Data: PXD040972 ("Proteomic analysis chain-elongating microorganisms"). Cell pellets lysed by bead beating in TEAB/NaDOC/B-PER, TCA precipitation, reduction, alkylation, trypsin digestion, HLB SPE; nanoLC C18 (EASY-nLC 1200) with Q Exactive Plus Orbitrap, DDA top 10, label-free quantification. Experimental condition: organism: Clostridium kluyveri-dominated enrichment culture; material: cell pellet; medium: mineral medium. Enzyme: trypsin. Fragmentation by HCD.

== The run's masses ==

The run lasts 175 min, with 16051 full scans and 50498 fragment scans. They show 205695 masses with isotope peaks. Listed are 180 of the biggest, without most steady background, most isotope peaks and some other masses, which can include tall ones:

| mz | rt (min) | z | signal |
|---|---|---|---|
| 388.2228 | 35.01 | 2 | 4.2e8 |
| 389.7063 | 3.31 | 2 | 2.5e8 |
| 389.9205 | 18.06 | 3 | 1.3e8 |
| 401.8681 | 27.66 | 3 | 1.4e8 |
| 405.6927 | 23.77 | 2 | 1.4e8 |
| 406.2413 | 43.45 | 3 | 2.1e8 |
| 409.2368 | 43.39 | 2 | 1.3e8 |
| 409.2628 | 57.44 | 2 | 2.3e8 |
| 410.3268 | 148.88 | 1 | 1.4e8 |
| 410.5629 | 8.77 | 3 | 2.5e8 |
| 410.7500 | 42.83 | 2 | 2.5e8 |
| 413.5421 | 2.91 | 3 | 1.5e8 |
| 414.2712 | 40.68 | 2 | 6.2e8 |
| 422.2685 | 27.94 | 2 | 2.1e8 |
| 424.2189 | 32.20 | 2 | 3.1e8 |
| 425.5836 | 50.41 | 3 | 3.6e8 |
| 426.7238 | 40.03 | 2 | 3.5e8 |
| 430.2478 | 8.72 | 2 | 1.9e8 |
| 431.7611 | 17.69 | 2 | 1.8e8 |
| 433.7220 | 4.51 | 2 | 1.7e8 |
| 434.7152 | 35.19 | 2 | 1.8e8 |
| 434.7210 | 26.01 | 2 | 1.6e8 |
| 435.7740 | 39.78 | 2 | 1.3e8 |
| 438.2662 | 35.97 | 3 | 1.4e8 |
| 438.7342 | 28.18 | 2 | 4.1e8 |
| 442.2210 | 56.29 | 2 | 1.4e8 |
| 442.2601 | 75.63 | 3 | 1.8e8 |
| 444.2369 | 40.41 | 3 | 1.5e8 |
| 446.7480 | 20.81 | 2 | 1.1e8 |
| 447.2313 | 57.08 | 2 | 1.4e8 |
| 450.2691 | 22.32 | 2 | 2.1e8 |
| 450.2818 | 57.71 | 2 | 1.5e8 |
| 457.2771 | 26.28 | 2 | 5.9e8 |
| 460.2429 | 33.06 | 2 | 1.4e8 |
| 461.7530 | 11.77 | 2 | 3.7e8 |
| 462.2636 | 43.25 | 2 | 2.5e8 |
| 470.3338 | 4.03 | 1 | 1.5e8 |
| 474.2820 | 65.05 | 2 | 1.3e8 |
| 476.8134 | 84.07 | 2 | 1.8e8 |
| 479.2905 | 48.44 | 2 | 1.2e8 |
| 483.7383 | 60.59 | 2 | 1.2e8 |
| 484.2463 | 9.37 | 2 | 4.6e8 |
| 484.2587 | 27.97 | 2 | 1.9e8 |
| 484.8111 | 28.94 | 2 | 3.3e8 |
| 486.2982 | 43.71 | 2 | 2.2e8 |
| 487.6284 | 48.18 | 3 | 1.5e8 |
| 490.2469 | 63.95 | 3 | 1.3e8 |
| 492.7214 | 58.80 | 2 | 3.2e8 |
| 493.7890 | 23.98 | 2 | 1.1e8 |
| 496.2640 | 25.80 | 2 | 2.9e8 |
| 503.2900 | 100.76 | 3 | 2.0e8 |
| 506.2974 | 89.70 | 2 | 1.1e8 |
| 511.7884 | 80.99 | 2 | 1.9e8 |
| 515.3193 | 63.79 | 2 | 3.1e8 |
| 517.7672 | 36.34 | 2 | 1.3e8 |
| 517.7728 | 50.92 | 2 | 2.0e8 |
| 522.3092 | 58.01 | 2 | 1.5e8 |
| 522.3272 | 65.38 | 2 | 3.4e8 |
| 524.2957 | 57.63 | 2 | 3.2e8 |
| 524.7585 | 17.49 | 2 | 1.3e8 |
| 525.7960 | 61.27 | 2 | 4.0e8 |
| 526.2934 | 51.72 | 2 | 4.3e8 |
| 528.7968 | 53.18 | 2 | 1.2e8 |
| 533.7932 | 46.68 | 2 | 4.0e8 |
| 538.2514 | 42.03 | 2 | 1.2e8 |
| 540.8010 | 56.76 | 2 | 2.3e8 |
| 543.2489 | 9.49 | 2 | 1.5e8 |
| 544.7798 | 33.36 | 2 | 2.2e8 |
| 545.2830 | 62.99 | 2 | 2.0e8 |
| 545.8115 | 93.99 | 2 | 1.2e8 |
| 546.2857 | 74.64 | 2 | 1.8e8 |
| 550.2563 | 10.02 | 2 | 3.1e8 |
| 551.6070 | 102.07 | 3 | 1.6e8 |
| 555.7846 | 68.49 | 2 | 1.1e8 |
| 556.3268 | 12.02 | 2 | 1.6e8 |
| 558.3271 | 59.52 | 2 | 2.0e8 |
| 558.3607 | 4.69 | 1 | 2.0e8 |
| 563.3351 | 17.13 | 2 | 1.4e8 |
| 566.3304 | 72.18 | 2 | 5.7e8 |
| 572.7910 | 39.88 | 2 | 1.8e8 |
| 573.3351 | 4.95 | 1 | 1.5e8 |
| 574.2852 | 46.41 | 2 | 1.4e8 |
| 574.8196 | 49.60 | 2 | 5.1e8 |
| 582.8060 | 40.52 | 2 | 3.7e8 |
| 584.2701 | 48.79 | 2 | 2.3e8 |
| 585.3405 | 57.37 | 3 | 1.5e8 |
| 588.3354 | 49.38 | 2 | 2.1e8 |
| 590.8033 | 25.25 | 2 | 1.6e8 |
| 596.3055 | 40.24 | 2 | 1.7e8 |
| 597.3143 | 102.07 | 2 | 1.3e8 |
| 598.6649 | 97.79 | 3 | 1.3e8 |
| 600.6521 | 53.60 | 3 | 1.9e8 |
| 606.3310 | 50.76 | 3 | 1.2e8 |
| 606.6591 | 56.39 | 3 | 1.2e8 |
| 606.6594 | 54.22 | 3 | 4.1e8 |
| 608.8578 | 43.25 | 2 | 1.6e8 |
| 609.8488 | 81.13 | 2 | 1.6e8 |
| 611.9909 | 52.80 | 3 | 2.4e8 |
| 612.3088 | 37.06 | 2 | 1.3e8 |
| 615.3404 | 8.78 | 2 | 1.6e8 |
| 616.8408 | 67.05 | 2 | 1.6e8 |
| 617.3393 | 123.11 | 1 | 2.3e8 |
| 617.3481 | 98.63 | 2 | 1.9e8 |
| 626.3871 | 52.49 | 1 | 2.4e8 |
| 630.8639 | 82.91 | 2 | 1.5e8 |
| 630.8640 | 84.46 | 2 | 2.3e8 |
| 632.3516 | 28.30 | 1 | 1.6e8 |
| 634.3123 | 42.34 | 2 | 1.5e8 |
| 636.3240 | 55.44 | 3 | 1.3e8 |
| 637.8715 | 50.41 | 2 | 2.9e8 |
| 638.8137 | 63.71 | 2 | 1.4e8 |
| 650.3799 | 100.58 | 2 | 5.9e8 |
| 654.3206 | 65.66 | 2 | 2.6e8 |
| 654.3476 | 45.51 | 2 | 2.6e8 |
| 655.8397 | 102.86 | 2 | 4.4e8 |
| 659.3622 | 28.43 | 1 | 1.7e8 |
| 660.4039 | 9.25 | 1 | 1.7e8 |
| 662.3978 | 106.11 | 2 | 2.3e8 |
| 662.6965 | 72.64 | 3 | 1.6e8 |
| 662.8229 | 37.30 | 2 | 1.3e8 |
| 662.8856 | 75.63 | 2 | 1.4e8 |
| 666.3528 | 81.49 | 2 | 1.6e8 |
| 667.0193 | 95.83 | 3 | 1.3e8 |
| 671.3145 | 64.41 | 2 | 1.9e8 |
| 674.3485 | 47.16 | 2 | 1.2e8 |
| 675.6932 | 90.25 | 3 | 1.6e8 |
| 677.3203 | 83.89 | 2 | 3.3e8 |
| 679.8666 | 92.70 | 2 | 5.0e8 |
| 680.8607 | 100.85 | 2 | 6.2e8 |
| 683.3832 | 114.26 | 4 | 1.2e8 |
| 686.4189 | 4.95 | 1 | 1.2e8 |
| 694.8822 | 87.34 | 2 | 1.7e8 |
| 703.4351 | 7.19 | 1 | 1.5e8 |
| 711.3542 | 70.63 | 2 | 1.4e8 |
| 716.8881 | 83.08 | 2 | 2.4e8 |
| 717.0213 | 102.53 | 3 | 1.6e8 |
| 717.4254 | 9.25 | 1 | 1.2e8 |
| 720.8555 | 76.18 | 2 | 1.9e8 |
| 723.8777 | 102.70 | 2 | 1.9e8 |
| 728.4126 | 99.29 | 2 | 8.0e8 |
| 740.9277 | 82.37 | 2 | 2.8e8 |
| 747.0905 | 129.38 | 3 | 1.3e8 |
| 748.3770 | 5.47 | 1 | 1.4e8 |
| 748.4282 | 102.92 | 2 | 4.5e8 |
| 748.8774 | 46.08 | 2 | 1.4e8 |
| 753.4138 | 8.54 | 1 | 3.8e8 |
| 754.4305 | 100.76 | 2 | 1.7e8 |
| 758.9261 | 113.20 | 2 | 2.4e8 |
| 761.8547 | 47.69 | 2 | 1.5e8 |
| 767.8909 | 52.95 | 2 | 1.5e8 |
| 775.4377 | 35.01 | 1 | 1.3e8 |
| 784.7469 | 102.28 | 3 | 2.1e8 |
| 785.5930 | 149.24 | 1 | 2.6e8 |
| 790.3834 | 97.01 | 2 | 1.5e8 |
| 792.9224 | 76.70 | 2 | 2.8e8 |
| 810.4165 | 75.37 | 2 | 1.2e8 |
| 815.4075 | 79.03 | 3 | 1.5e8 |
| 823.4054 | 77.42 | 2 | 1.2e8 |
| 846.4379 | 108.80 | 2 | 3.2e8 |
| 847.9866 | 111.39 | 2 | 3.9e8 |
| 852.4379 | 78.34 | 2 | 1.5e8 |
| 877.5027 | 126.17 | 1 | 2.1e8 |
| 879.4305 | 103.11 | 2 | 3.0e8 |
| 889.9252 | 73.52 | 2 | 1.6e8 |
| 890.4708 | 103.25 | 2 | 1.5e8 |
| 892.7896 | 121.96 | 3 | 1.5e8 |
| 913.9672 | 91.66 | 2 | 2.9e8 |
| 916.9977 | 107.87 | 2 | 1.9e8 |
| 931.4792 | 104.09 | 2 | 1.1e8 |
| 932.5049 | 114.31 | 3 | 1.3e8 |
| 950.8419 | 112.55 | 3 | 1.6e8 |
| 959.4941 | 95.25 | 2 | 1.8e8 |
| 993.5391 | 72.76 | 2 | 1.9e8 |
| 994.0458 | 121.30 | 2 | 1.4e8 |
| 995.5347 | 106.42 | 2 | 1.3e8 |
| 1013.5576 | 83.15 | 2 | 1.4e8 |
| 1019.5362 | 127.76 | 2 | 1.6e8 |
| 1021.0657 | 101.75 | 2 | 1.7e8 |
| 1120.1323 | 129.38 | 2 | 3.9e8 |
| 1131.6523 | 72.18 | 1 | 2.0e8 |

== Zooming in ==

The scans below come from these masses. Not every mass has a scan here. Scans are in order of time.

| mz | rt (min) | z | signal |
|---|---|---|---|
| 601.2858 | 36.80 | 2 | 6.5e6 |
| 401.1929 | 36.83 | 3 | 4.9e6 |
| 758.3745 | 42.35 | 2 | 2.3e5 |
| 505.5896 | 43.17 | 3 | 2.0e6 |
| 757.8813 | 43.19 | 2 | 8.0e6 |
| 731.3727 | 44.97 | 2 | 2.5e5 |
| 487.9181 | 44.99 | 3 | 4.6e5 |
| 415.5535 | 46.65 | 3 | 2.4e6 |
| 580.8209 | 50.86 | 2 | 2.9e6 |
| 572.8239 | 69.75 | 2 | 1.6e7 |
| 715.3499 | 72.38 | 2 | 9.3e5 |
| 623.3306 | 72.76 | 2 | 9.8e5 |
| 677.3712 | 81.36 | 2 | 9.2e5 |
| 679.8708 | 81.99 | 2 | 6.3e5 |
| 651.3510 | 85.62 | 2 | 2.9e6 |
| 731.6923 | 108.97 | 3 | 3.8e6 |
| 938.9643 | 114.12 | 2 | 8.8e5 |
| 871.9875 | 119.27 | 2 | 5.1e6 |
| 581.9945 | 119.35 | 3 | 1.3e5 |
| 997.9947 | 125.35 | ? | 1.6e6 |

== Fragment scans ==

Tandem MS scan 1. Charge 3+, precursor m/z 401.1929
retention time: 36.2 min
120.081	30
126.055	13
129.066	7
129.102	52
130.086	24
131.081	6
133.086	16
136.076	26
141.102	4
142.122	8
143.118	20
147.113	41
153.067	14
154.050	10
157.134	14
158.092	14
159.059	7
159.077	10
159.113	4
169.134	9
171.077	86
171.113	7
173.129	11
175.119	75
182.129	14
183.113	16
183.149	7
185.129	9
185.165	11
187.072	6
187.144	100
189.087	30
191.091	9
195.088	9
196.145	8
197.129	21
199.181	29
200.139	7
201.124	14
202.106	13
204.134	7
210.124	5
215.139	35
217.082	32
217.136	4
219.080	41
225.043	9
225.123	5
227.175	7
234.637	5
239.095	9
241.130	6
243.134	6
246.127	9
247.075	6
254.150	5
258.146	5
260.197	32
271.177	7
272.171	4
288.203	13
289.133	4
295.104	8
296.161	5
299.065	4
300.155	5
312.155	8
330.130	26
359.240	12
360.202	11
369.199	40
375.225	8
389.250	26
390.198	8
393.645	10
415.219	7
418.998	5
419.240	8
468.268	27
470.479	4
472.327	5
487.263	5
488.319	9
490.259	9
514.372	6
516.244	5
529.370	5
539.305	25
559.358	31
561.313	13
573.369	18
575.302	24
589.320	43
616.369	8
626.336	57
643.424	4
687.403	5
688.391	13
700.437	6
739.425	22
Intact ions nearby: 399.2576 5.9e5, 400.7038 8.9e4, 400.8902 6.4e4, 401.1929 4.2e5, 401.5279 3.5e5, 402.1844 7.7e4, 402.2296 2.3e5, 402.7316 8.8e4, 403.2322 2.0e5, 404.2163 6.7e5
Ion assignments:
mz,ion
158.092,y1-NH3
175.119,y1
219.080,a2
234.637,y4++
247.075,b2
369.199,y3
468.268,y4
539.305,y5
626.336,y6
739.425,y7
Candidate: DMSEISAVGHR
Chance of being right: 99%
Next best: n/a

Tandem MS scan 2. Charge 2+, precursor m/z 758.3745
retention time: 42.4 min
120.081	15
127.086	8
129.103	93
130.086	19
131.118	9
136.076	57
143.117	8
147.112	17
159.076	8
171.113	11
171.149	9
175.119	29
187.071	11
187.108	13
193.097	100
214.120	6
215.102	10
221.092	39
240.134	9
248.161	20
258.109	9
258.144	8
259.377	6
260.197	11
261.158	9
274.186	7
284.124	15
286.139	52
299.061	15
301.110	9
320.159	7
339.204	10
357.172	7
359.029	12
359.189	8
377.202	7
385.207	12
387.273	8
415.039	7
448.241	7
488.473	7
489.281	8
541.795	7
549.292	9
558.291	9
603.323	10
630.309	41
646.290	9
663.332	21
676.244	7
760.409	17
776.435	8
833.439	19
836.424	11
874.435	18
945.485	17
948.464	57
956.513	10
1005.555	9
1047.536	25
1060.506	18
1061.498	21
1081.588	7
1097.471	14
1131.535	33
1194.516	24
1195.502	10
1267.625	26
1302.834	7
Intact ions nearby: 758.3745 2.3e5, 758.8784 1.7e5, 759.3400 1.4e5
Ion assignments:
mz,ion
159.076,a2
175.119,y1
187.071,b2
258.144,a3
274.186,y2
286.139,b3
385.207,b4
489.281,y4
603.323,y5
874.435,y8
945.485,y9
1060.506,y10
1131.535,y11
Candidate: ADVVADAN[+0.9840]GVNNTVR
Chance of being right: 95%
Next best: n/a

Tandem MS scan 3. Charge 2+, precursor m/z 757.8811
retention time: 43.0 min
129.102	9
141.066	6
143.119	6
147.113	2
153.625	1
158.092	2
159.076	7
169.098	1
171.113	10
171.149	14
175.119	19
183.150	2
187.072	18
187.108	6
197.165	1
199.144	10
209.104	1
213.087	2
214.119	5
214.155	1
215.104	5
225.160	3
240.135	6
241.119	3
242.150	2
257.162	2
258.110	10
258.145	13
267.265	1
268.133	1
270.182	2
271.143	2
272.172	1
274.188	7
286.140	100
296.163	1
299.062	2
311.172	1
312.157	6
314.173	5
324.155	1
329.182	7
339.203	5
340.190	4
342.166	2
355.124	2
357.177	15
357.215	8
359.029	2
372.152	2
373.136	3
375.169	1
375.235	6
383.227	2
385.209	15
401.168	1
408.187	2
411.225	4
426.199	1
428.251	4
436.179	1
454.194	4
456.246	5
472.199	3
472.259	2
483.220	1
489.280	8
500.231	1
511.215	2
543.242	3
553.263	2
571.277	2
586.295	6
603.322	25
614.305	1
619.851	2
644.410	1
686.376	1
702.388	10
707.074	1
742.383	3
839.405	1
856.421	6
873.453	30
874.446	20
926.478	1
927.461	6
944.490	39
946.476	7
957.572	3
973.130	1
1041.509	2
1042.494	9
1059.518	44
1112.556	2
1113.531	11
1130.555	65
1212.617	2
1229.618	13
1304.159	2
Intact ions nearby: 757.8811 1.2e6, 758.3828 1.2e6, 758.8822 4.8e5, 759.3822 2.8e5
Against scan 2, this peptide measures about 0.99 Da lighter. Recurring here: that scan's b2, b3, b4, y1, y2, y4 and y5. Moved by the same mass: scan 2's y8 to 873.453, y9 to 944.490, y10 to 1059.518, y11 to 1130.555.
Ion assignments:
mz,ion
143.119,int VA-CO
158.092,y1-NH3
159.076,a2
171.113,int VA
171.149,int VV-CO
175.119,y1
187.072,b2
187.108,int DV-CO
199.144,int VV
214.119,int VN
215.104,int DV
257.162,y2-NH3
258.110,int ADA
258.145,a3
268.133,b3-H2O
270.182,int VVA
271.143,int NGV
274.188,y2
286.140,b3
314.173,int DVV
357.177,int VADA
357.215,a4
372.152,int ADAN
375.235,y3
385.209,b4
428.251,a5
456.246,b5
489.280,y4
553.263,b6-H2O
571.277,b6
586.295,y5-NH3
603.322,y5
702.388,y6
742.383,y7-NH3
856.421,y8-NH3
873.453,y8
926.478,y9-H2O
927.461,y9-NH3
944.490,y9
1041.509,y10-H2O
1042.494,y10-NH3
1059.518,y10
1112.556,y11-H2O
1113.531,y11-NH3
1130.555,y11
1229.618,y12
Candidate: ADVVADANGVNNTVR
Chance of being right: 99%
Next best: n/a

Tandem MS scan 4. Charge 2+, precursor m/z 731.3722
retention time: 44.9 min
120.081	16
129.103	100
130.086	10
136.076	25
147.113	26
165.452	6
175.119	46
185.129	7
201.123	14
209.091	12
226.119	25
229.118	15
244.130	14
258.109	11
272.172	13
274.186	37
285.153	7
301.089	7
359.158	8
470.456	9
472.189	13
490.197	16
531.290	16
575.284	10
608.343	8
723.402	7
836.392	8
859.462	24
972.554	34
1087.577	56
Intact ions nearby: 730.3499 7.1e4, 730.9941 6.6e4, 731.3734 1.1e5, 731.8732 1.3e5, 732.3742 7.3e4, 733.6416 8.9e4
Ion assignments:
mz,ion
175.119,y1
201.123,int SI
229.118,int DL
244.130,int DK
258.109,int QE
274.186,y2
359.158,int DKD
472.189,b4-H2O
490.197,b4
531.290,y4
608.343,y10++
859.462,y7
972.554,y8
1087.577,y9
Candidate: MDKDLQSIQEVR
Chance of being right: 99%
Next best: n/a

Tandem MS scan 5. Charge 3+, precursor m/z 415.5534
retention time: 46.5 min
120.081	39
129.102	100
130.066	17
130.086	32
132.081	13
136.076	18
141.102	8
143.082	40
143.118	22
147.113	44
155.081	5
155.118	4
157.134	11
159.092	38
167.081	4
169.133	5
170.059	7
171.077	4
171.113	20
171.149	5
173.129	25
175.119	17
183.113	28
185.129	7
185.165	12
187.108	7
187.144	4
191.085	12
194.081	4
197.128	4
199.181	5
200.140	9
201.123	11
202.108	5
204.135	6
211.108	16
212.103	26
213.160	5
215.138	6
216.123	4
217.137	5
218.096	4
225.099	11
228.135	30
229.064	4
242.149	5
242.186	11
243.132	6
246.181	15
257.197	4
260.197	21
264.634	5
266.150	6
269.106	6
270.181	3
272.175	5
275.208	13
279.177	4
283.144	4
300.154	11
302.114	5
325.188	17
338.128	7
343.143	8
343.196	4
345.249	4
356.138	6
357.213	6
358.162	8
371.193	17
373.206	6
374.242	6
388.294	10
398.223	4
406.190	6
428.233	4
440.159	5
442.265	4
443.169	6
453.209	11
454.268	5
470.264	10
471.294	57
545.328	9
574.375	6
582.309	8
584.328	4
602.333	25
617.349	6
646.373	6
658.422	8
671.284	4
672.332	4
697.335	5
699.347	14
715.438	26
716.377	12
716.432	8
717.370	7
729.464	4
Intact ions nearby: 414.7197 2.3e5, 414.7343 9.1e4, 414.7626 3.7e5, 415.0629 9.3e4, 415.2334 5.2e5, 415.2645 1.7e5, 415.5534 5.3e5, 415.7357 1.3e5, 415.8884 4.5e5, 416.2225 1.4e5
Ion assignments:
mz,ion
129.102,y1-H2O
130.086,y1-NH3
147.113,y1
159.092,W immonium
191.085,a2
257.197,y2-H2O
275.208,y2
279.177,y4-NH3++
338.128,b3-H2O
356.138,b3
388.294,y3
443.169,b4
574.375,y4
671.284,b6
Candidate: SMHSLDWLKK
Chance of being right: 50%
Next best: SMHSLDWIKK (prob. 50%)
The sequence fits with Ile and with Leu.

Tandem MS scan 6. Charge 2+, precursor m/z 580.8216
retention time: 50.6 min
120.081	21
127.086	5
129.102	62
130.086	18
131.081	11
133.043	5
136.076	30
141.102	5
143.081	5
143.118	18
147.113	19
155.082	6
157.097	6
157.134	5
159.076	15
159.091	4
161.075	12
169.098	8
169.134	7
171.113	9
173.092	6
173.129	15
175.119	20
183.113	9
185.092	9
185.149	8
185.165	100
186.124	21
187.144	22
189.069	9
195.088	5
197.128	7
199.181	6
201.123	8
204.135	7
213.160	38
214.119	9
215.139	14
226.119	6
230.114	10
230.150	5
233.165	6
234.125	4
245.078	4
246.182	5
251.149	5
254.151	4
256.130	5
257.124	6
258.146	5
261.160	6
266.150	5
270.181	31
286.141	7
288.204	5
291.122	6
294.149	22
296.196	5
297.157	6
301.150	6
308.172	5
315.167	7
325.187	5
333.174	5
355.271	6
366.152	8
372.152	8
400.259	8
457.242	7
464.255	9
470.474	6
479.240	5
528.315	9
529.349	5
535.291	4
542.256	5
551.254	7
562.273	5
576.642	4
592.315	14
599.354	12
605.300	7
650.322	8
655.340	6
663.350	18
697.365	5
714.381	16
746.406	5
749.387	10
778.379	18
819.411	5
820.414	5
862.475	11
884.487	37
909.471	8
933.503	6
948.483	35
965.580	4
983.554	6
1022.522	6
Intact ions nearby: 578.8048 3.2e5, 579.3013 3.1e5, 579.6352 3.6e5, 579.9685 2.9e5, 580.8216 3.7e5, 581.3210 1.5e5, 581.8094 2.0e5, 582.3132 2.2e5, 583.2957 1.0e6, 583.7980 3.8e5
Ion assignments:
mz,ion
129.102,y1-H2O
130.086,y1-NH3
147.113,y1
185.165,a2
213.160,b2
230.150,y2-CH4SO
257.124,int AGAG
270.181,b3
286.141,int GID
294.149,y2
400.259,y4-CH4SO
464.255,y4
528.315,y6-CH4SO
535.291,y5
592.315,y6
599.354,y7-CH4SO
663.350,y7
714.381,y8-CH4SO
778.379,y8
884.487,y10-CH4SO
948.483,y10
983.554,y11-CH4SO
Candidate: IVGIDAGAGIM[+15.9949]K
Chance of being right: 99%
Next best: n/a

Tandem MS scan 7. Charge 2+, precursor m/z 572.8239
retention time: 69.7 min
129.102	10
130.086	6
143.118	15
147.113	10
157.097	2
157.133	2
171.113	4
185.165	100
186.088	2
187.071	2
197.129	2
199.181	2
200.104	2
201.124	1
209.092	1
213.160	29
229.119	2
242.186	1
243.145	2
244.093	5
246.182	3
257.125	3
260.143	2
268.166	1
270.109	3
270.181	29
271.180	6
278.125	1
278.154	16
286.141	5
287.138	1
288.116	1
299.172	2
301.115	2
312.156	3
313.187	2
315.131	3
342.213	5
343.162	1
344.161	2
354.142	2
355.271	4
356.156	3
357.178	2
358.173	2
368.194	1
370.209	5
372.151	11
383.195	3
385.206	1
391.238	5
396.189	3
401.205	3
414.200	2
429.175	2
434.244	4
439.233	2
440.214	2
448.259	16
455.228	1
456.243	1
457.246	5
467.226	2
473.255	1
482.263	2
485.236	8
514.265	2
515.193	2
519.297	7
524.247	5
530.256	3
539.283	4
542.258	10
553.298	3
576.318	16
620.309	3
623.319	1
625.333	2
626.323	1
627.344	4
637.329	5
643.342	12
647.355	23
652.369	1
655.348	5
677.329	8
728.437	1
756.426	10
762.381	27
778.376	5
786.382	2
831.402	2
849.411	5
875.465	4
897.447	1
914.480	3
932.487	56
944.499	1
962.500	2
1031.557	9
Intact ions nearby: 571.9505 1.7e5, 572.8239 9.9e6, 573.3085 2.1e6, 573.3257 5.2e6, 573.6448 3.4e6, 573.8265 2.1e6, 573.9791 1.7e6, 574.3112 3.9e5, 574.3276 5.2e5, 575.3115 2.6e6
Against scan 6, this peptide measures about 16.00 Da lighter. Shared peaks include scan 6's b2, b3 and y1. Shifted by that mass: scan 6's y2 to 278.154, y4 to 448.259, y5 to 519.297, y6 to 576.318, y7 to 647.355.
Ion assignments:
mz,ion
129.102,y1-H2O
130.086,y1-NH3
143.118,int GI-CO
147.113,y1
157.097,int VG
171.113,int GI
185.165,a2
186.088,int GAG
187.071,int DA
200.104,int AGA
201.124,int ID-CO
213.160,b2
229.119,int ID
242.186,a3
244.093,int DAG
257.125,int AGAG
260.143,y2-H2O
270.181,b3
278.154,y2
286.141,int GID
299.172,int GAGI
315.131,int DAGA
357.178,int GIDA
385.206,int VGID
391.238,y3
448.259,y4
519.297,y5
576.318,y6
647.355,y7
762.381,y8
875.465,y9
914.480,y10-H2O
932.487,y10
1031.557,y11
Candidate: IVGIDAGAGIMK
Chance of being right: 99%
Next best: n/a

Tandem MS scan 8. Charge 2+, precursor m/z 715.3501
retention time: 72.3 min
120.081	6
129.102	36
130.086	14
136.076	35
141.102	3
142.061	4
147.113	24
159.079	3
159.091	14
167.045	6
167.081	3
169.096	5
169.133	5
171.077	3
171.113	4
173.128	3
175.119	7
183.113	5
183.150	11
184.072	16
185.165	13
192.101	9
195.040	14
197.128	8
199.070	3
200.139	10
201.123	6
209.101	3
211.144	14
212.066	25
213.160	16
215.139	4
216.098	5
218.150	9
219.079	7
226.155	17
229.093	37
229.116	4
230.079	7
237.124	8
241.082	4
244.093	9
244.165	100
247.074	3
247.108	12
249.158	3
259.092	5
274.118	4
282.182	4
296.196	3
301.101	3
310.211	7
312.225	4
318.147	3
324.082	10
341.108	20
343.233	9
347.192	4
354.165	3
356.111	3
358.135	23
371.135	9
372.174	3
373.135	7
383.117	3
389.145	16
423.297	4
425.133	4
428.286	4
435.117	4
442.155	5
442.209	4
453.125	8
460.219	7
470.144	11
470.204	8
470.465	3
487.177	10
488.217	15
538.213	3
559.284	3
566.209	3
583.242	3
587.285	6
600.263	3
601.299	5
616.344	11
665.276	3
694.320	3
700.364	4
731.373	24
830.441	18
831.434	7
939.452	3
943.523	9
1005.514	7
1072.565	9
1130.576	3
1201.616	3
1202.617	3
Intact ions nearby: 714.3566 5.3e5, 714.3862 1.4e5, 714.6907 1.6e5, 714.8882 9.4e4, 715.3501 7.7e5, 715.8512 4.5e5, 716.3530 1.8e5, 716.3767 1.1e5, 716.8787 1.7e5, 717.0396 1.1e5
Ion assignments:
mz,ion
129.102,y1-H2O
130.086,y1-NH3
147.113,y1
159.091,W immonium
169.133,int VP-CO
185.165,int LV-CO
197.128,int VP
212.066,b2-NH3
213.160,int LV
216.098,int NE-CO
226.155,y2-H2O
229.093,b2
241.082,int EE-H2O
244.093,int NE
244.165,y2
259.092,int EE
274.118,int SW
341.108,b3-NH3
343.233,y3
354.165,int EEL-H2O
358.135,b3
371.135,int N[+0.9840]SW-H2O
372.174,int EEL
373.135,int NEE
389.145,int N[+0.9840]SW
487.177,b4
488.217,int VN[+0.9840]SW
600.263,b5
616.344,y5
731.373,y6
830.441,y7
943.523,y8
1072.565,y9
1201.616,y10
1202.617,y10 iso1
Candidate: NNEELVN[+0.9840]SWVPK
Chance of being right: 99%
Next best: n/a

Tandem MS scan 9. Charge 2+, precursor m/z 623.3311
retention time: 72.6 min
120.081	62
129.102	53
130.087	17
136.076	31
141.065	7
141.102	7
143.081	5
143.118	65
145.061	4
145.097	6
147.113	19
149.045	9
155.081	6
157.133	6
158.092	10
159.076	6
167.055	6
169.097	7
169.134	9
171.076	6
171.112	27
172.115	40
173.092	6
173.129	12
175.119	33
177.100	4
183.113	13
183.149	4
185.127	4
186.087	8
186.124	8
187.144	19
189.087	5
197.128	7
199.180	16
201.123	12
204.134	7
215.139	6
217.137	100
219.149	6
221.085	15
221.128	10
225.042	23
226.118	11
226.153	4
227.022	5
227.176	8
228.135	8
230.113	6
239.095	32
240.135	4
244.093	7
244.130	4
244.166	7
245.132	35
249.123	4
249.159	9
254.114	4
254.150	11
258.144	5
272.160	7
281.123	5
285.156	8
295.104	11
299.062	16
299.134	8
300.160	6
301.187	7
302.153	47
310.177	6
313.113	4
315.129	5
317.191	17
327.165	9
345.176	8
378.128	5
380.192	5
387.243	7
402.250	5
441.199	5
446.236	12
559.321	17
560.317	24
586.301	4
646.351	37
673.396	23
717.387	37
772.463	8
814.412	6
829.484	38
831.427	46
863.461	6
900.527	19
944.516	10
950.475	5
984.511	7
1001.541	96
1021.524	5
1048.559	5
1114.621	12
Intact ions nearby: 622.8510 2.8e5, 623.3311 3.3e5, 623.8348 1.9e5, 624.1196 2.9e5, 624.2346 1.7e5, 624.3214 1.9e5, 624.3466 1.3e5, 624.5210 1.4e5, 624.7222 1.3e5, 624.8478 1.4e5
Ion assignments:
mz,ion
158.092,y1-NH3
175.119,y1
217.137,a2
245.132,b2
254.150,int ASI-H2O
272.160,int ASI
285.156,int GLN
302.153,b3
317.191,y3
446.236,y4
559.321,y5
646.351,y6
717.387,y7
814.412,y8-NH3
831.427,y8
944.516,y9
984.511,y10-NH3
1001.541,y10
1114.621,y11
Candidate: MLGLNASIEAAR
Chance of being right: 90%
Next best: n/a

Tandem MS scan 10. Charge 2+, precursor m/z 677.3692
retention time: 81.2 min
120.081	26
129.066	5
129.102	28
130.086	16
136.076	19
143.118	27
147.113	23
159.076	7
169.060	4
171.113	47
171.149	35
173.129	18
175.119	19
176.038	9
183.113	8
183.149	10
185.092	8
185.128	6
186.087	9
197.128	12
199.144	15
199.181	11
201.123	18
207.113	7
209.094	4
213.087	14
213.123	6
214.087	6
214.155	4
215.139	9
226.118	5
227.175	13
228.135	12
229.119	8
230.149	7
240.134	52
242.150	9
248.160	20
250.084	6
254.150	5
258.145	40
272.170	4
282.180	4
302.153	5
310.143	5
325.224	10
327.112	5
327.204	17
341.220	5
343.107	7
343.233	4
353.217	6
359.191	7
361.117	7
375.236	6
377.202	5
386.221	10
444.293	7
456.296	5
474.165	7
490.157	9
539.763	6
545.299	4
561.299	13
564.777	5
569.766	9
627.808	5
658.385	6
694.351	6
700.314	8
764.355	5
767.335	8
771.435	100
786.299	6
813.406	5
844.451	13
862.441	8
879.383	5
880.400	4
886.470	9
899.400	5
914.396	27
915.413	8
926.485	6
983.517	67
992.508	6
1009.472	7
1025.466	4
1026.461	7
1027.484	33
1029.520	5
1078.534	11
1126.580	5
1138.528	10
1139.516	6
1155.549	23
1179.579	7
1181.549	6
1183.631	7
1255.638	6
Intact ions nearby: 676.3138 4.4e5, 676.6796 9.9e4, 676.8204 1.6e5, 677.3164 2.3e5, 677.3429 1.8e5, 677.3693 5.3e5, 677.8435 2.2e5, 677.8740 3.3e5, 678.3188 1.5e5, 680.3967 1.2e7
Ion assignments:
mz,ion
143.118,a2
171.113,b2
175.119,y1
230.149,a3
240.134,b3-H2O
258.145,b3
353.217,b4-H2O
375.236,y3
386.221,y7++
561.299,y5
771.435,y7
886.470,y8
983.517,y9
1183.631,y11
Candidate: VASLPDPIGEVTR
Chance of being right: 99%
Next best: n/a

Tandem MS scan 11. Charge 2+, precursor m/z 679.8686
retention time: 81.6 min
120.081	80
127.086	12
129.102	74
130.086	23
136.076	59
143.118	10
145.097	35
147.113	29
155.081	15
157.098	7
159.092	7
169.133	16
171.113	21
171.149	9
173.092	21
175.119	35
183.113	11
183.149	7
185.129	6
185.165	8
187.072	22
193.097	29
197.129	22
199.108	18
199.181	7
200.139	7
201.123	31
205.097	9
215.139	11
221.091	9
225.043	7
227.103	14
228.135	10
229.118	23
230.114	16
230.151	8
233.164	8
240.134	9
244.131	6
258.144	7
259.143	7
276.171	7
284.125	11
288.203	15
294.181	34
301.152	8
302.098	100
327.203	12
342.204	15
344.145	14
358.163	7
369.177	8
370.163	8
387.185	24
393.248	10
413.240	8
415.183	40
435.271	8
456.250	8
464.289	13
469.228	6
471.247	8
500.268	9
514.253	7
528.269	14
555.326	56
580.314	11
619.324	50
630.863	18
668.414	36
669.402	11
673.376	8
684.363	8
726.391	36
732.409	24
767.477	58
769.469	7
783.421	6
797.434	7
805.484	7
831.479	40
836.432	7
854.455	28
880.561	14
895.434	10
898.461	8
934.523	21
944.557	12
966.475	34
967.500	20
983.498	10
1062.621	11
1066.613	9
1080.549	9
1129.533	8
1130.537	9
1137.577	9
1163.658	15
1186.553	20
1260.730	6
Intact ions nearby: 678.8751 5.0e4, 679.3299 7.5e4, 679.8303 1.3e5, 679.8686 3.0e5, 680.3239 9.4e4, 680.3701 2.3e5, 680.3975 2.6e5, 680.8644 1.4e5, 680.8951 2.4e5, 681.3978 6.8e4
Ion assignments:
mz,ion
175.119,y1
187.072,b2
259.143,y2-NH3
302.098,b3
387.185,a4
415.183,b4
528.269,b5
555.326,y5-CH4SO
619.324,y5
668.414,y6-CH4SO
732.409,y6
767.477,y7-CH4SO
831.479,y7
880.561,y8-CH4SO
944.557,y8
Candidate: ADDLIVIPVM[+15.9949]TR
Chance of being right: 99%
Next best: n/a
Probably mixed in: VPTKEDLIAVFK [z=2] - y1 147.113, b2 197.129, y2 294.181, y3 393.248, y4 464.289, b7 783.421, y7 805.484, y8 934.523, y9 1062.621, b10 1066.613

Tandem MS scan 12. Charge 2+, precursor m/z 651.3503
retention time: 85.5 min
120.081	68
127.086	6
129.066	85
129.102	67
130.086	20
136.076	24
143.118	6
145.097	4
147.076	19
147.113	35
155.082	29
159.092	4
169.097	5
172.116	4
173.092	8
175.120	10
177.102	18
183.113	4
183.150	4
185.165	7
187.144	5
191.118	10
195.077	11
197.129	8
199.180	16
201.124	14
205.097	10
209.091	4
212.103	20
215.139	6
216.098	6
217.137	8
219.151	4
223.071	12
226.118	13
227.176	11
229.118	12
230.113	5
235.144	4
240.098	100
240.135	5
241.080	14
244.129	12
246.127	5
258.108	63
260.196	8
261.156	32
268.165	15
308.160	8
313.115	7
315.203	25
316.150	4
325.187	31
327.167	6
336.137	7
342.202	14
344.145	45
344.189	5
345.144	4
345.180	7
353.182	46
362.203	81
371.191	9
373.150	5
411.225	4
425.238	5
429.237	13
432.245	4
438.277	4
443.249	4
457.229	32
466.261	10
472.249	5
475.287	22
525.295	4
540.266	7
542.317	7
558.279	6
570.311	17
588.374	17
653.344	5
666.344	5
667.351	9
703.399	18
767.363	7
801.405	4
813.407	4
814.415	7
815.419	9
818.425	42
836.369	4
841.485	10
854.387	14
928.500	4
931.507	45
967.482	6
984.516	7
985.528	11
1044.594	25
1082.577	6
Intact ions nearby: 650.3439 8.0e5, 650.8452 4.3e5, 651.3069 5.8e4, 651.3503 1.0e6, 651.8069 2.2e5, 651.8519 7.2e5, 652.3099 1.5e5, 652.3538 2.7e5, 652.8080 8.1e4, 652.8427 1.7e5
Ion assignments:
mz,ion
129.102,y1-H2O
130.086,y1-NH3
147.113,y1
230.113,a2
240.098,b2-H2O
241.080,b2-NH3
244.129,y2-NH3
258.108,b2
261.156,y2
342.202,int ILD
344.145,int LDD
344.189,y3-H2O
345.180,y3-NH3
353.182,b3-H2O
362.203,y3
371.191,b3
443.249,int DLIT
457.229,int ILDD
466.261,y8++
475.287,y4
588.374,y5
703.399,y6
801.405,y7-NH3
818.425,y7
931.507,y8
1044.594,y9
Candidate: EQILDDLITNK
Chance of being right: 99%
Next best: n/a

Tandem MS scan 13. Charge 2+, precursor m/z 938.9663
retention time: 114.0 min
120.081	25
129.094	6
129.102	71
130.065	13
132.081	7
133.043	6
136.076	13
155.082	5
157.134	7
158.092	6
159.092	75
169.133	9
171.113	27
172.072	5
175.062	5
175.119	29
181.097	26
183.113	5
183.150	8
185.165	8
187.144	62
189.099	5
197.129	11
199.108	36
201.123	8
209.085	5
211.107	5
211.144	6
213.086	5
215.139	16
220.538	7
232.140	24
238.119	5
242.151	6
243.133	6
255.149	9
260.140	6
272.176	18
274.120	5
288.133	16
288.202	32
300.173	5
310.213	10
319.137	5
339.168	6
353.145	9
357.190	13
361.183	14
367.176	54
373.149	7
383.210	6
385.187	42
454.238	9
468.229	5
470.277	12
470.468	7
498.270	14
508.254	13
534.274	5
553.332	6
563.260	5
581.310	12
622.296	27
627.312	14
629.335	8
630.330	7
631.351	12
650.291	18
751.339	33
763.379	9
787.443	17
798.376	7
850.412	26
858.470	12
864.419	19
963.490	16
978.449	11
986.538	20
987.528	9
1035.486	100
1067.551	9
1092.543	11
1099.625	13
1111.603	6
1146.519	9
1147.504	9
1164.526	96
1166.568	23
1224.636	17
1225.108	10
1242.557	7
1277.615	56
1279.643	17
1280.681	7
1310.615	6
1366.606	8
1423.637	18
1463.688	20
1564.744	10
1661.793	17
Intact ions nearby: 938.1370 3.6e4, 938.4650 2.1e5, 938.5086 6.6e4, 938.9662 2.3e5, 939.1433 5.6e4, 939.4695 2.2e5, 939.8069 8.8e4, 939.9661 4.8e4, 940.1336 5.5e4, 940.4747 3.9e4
Ion assignments:
mz,ion
120.081,F immonium
158.092,y1-NH3
159.092,W immonium
171.113,int PT-CO
172.072,int GN
175.119,y1
181.097,int PT-H2O
183.150,int LP-CO
187.144,a2
197.129,b2-H2O
199.108,int PT
211.144,int LP
215.139,b2
232.140,y2
243.133,int LE
260.140,int TW-CO
272.176,int WL-CO
288.133,int TW
300.173,int WL
361.183,y3
367.176,int PTW-H2O
385.187,int PTW
498.270,int LPTW
508.254,y4
581.310,b5-H2O
622.296,y5
627.312,int PTWLE
751.339,y6
864.419,y7
1035.486,y9
1146.519,y10-H2O
1147.504,y10-NH3
1164.526,y10
1277.615,y11
1463.688,y12
1564.744,y13
1661.793,y14
Candidate: TLPTWLEGNIENFEGR with an M+1 precursor
Chance of being right: 99%
Next best: n/a

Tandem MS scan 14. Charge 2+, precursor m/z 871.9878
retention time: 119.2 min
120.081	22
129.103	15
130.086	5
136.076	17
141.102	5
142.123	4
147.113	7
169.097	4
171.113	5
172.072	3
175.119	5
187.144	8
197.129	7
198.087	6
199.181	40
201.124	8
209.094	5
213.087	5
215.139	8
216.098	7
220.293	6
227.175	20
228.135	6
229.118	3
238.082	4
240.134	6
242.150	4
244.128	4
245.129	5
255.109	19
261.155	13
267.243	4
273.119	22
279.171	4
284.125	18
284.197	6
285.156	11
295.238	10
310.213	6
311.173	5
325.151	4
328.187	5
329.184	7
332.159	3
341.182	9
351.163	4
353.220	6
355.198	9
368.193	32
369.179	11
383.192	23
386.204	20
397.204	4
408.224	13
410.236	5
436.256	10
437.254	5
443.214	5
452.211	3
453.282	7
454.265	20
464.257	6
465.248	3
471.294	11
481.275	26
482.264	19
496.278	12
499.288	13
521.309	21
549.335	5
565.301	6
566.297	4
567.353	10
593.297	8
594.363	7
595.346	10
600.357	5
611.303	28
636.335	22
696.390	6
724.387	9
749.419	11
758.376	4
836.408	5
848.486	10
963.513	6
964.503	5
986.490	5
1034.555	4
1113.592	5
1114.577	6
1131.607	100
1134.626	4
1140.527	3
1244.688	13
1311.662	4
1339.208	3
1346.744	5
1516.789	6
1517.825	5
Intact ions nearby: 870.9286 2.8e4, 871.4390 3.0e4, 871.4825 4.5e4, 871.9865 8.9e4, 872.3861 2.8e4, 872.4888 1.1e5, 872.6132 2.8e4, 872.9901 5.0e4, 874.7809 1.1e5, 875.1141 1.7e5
Ion assignments:
mz,ion
120.081,F immonium
129.103,y1-H2O
130.086,y1-NH3
141.102,int PA-CO
147.113,y1
169.097,int PA
171.113,int LG
172.072,int GN
187.144,int TL-CO
197.129,int TL-H2O
198.087,int NT-H2O
199.181,a2
201.124,int ID-CO
215.139,int TL
216.098,int NT
227.175,b2
229.118,int ID
244.128,y2-NH3
255.109,int GNT-H2O
261.155,y2
273.119,int GNT
284.125,int PAD
284.197,b3
285.156,int LGN
311.173,int NTL-H2O
328.187,int DVI
329.184,int NTL
383.192,int PADV
386.204,int LGNT
408.224,y3
443.214,int DVID
471.294,a5
481.275,b5-H2O
482.264,y8++
496.278,int PADVI
499.288,b5
521.309,y4
594.363,b6-H2O
595.346,b6-NH3
611.303,int PADVID
636.335,y5
749.419,y6
848.486,y7
963.513,y8
1034.555,y9
1113.592,y10-H2O
1114.577,y10-NH3
1131.607,y10
1244.688,y11
1516.789,y14
Candidate: ILGNTLPADVIDLFNK
Chance of being right: 99%
Next best: n/a

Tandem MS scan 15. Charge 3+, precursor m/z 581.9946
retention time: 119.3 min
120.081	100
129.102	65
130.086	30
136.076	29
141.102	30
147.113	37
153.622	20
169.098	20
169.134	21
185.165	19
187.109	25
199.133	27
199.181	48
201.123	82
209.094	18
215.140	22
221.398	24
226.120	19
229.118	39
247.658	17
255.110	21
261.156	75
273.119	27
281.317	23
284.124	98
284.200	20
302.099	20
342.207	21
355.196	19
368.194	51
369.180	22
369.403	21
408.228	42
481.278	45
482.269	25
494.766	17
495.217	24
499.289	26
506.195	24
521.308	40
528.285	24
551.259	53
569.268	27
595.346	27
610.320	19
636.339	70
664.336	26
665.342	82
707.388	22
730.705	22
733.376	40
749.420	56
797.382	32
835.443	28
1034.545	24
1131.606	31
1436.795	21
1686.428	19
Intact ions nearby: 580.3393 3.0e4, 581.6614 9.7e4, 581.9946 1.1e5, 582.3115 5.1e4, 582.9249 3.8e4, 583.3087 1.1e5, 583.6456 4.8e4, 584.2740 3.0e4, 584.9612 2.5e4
Ion assignments:
mz,ion
120.081,F immonium
129.102,y1-H2O
130.086,y1-NH3
147.113,y1
199.181,a2
255.110,int GNT-H2O
261.156,y2
273.119,int GNT
284.124,int PAD
284.200,b3
408.228,y3
481.278,b5-H2O
482.269,y8++
499.289,b5
521.308,y4
595.346,b6-NH3
636.339,y5
749.420,y6
1034.545,y9
1131.606,y10
Candidate: ILGNTLPADVIDLFNK with an M+1 precursor
Chance of being right: 99%
Next best: n/a

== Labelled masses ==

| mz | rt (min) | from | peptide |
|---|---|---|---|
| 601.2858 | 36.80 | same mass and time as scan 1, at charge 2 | DMSEISAVGHR |
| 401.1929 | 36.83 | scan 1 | DMSEISAVGHR |
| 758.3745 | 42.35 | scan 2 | ADVVADAN[+0.9840]GVNNTVR |
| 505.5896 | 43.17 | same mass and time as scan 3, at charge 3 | ADVVADANGVNNTVR |
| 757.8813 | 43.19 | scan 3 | ADVVADANGVNNTVR |
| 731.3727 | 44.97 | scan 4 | MDKDLQSIQEVR |
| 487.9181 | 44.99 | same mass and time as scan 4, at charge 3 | MDKDLQSIQEVR |
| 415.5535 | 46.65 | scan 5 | SMHSLDWLKK (I or L uncertain) |
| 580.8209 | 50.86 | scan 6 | IVGIDAGAGIM[+15.9949]K |
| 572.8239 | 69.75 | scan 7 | IVGIDAGAGIMK |
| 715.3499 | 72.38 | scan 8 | NNEELVN[+0.9840]SWVPK |
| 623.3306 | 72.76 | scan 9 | MLGLNASIEAAR |
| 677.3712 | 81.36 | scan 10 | VASLPDPIGEVTR |
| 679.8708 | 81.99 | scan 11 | ADDLIVIPVM[+15.9949]TR |
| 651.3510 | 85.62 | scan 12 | EQILDDLITNK |
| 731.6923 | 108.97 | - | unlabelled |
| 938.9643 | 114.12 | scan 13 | TLPTWLEGNIENFEGR with an M+1 precursor |
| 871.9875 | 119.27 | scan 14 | ILGNTLPADVIDLFNK |
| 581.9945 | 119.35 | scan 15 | ILGNTLPADVIDLFNK with an M+1 precursor |
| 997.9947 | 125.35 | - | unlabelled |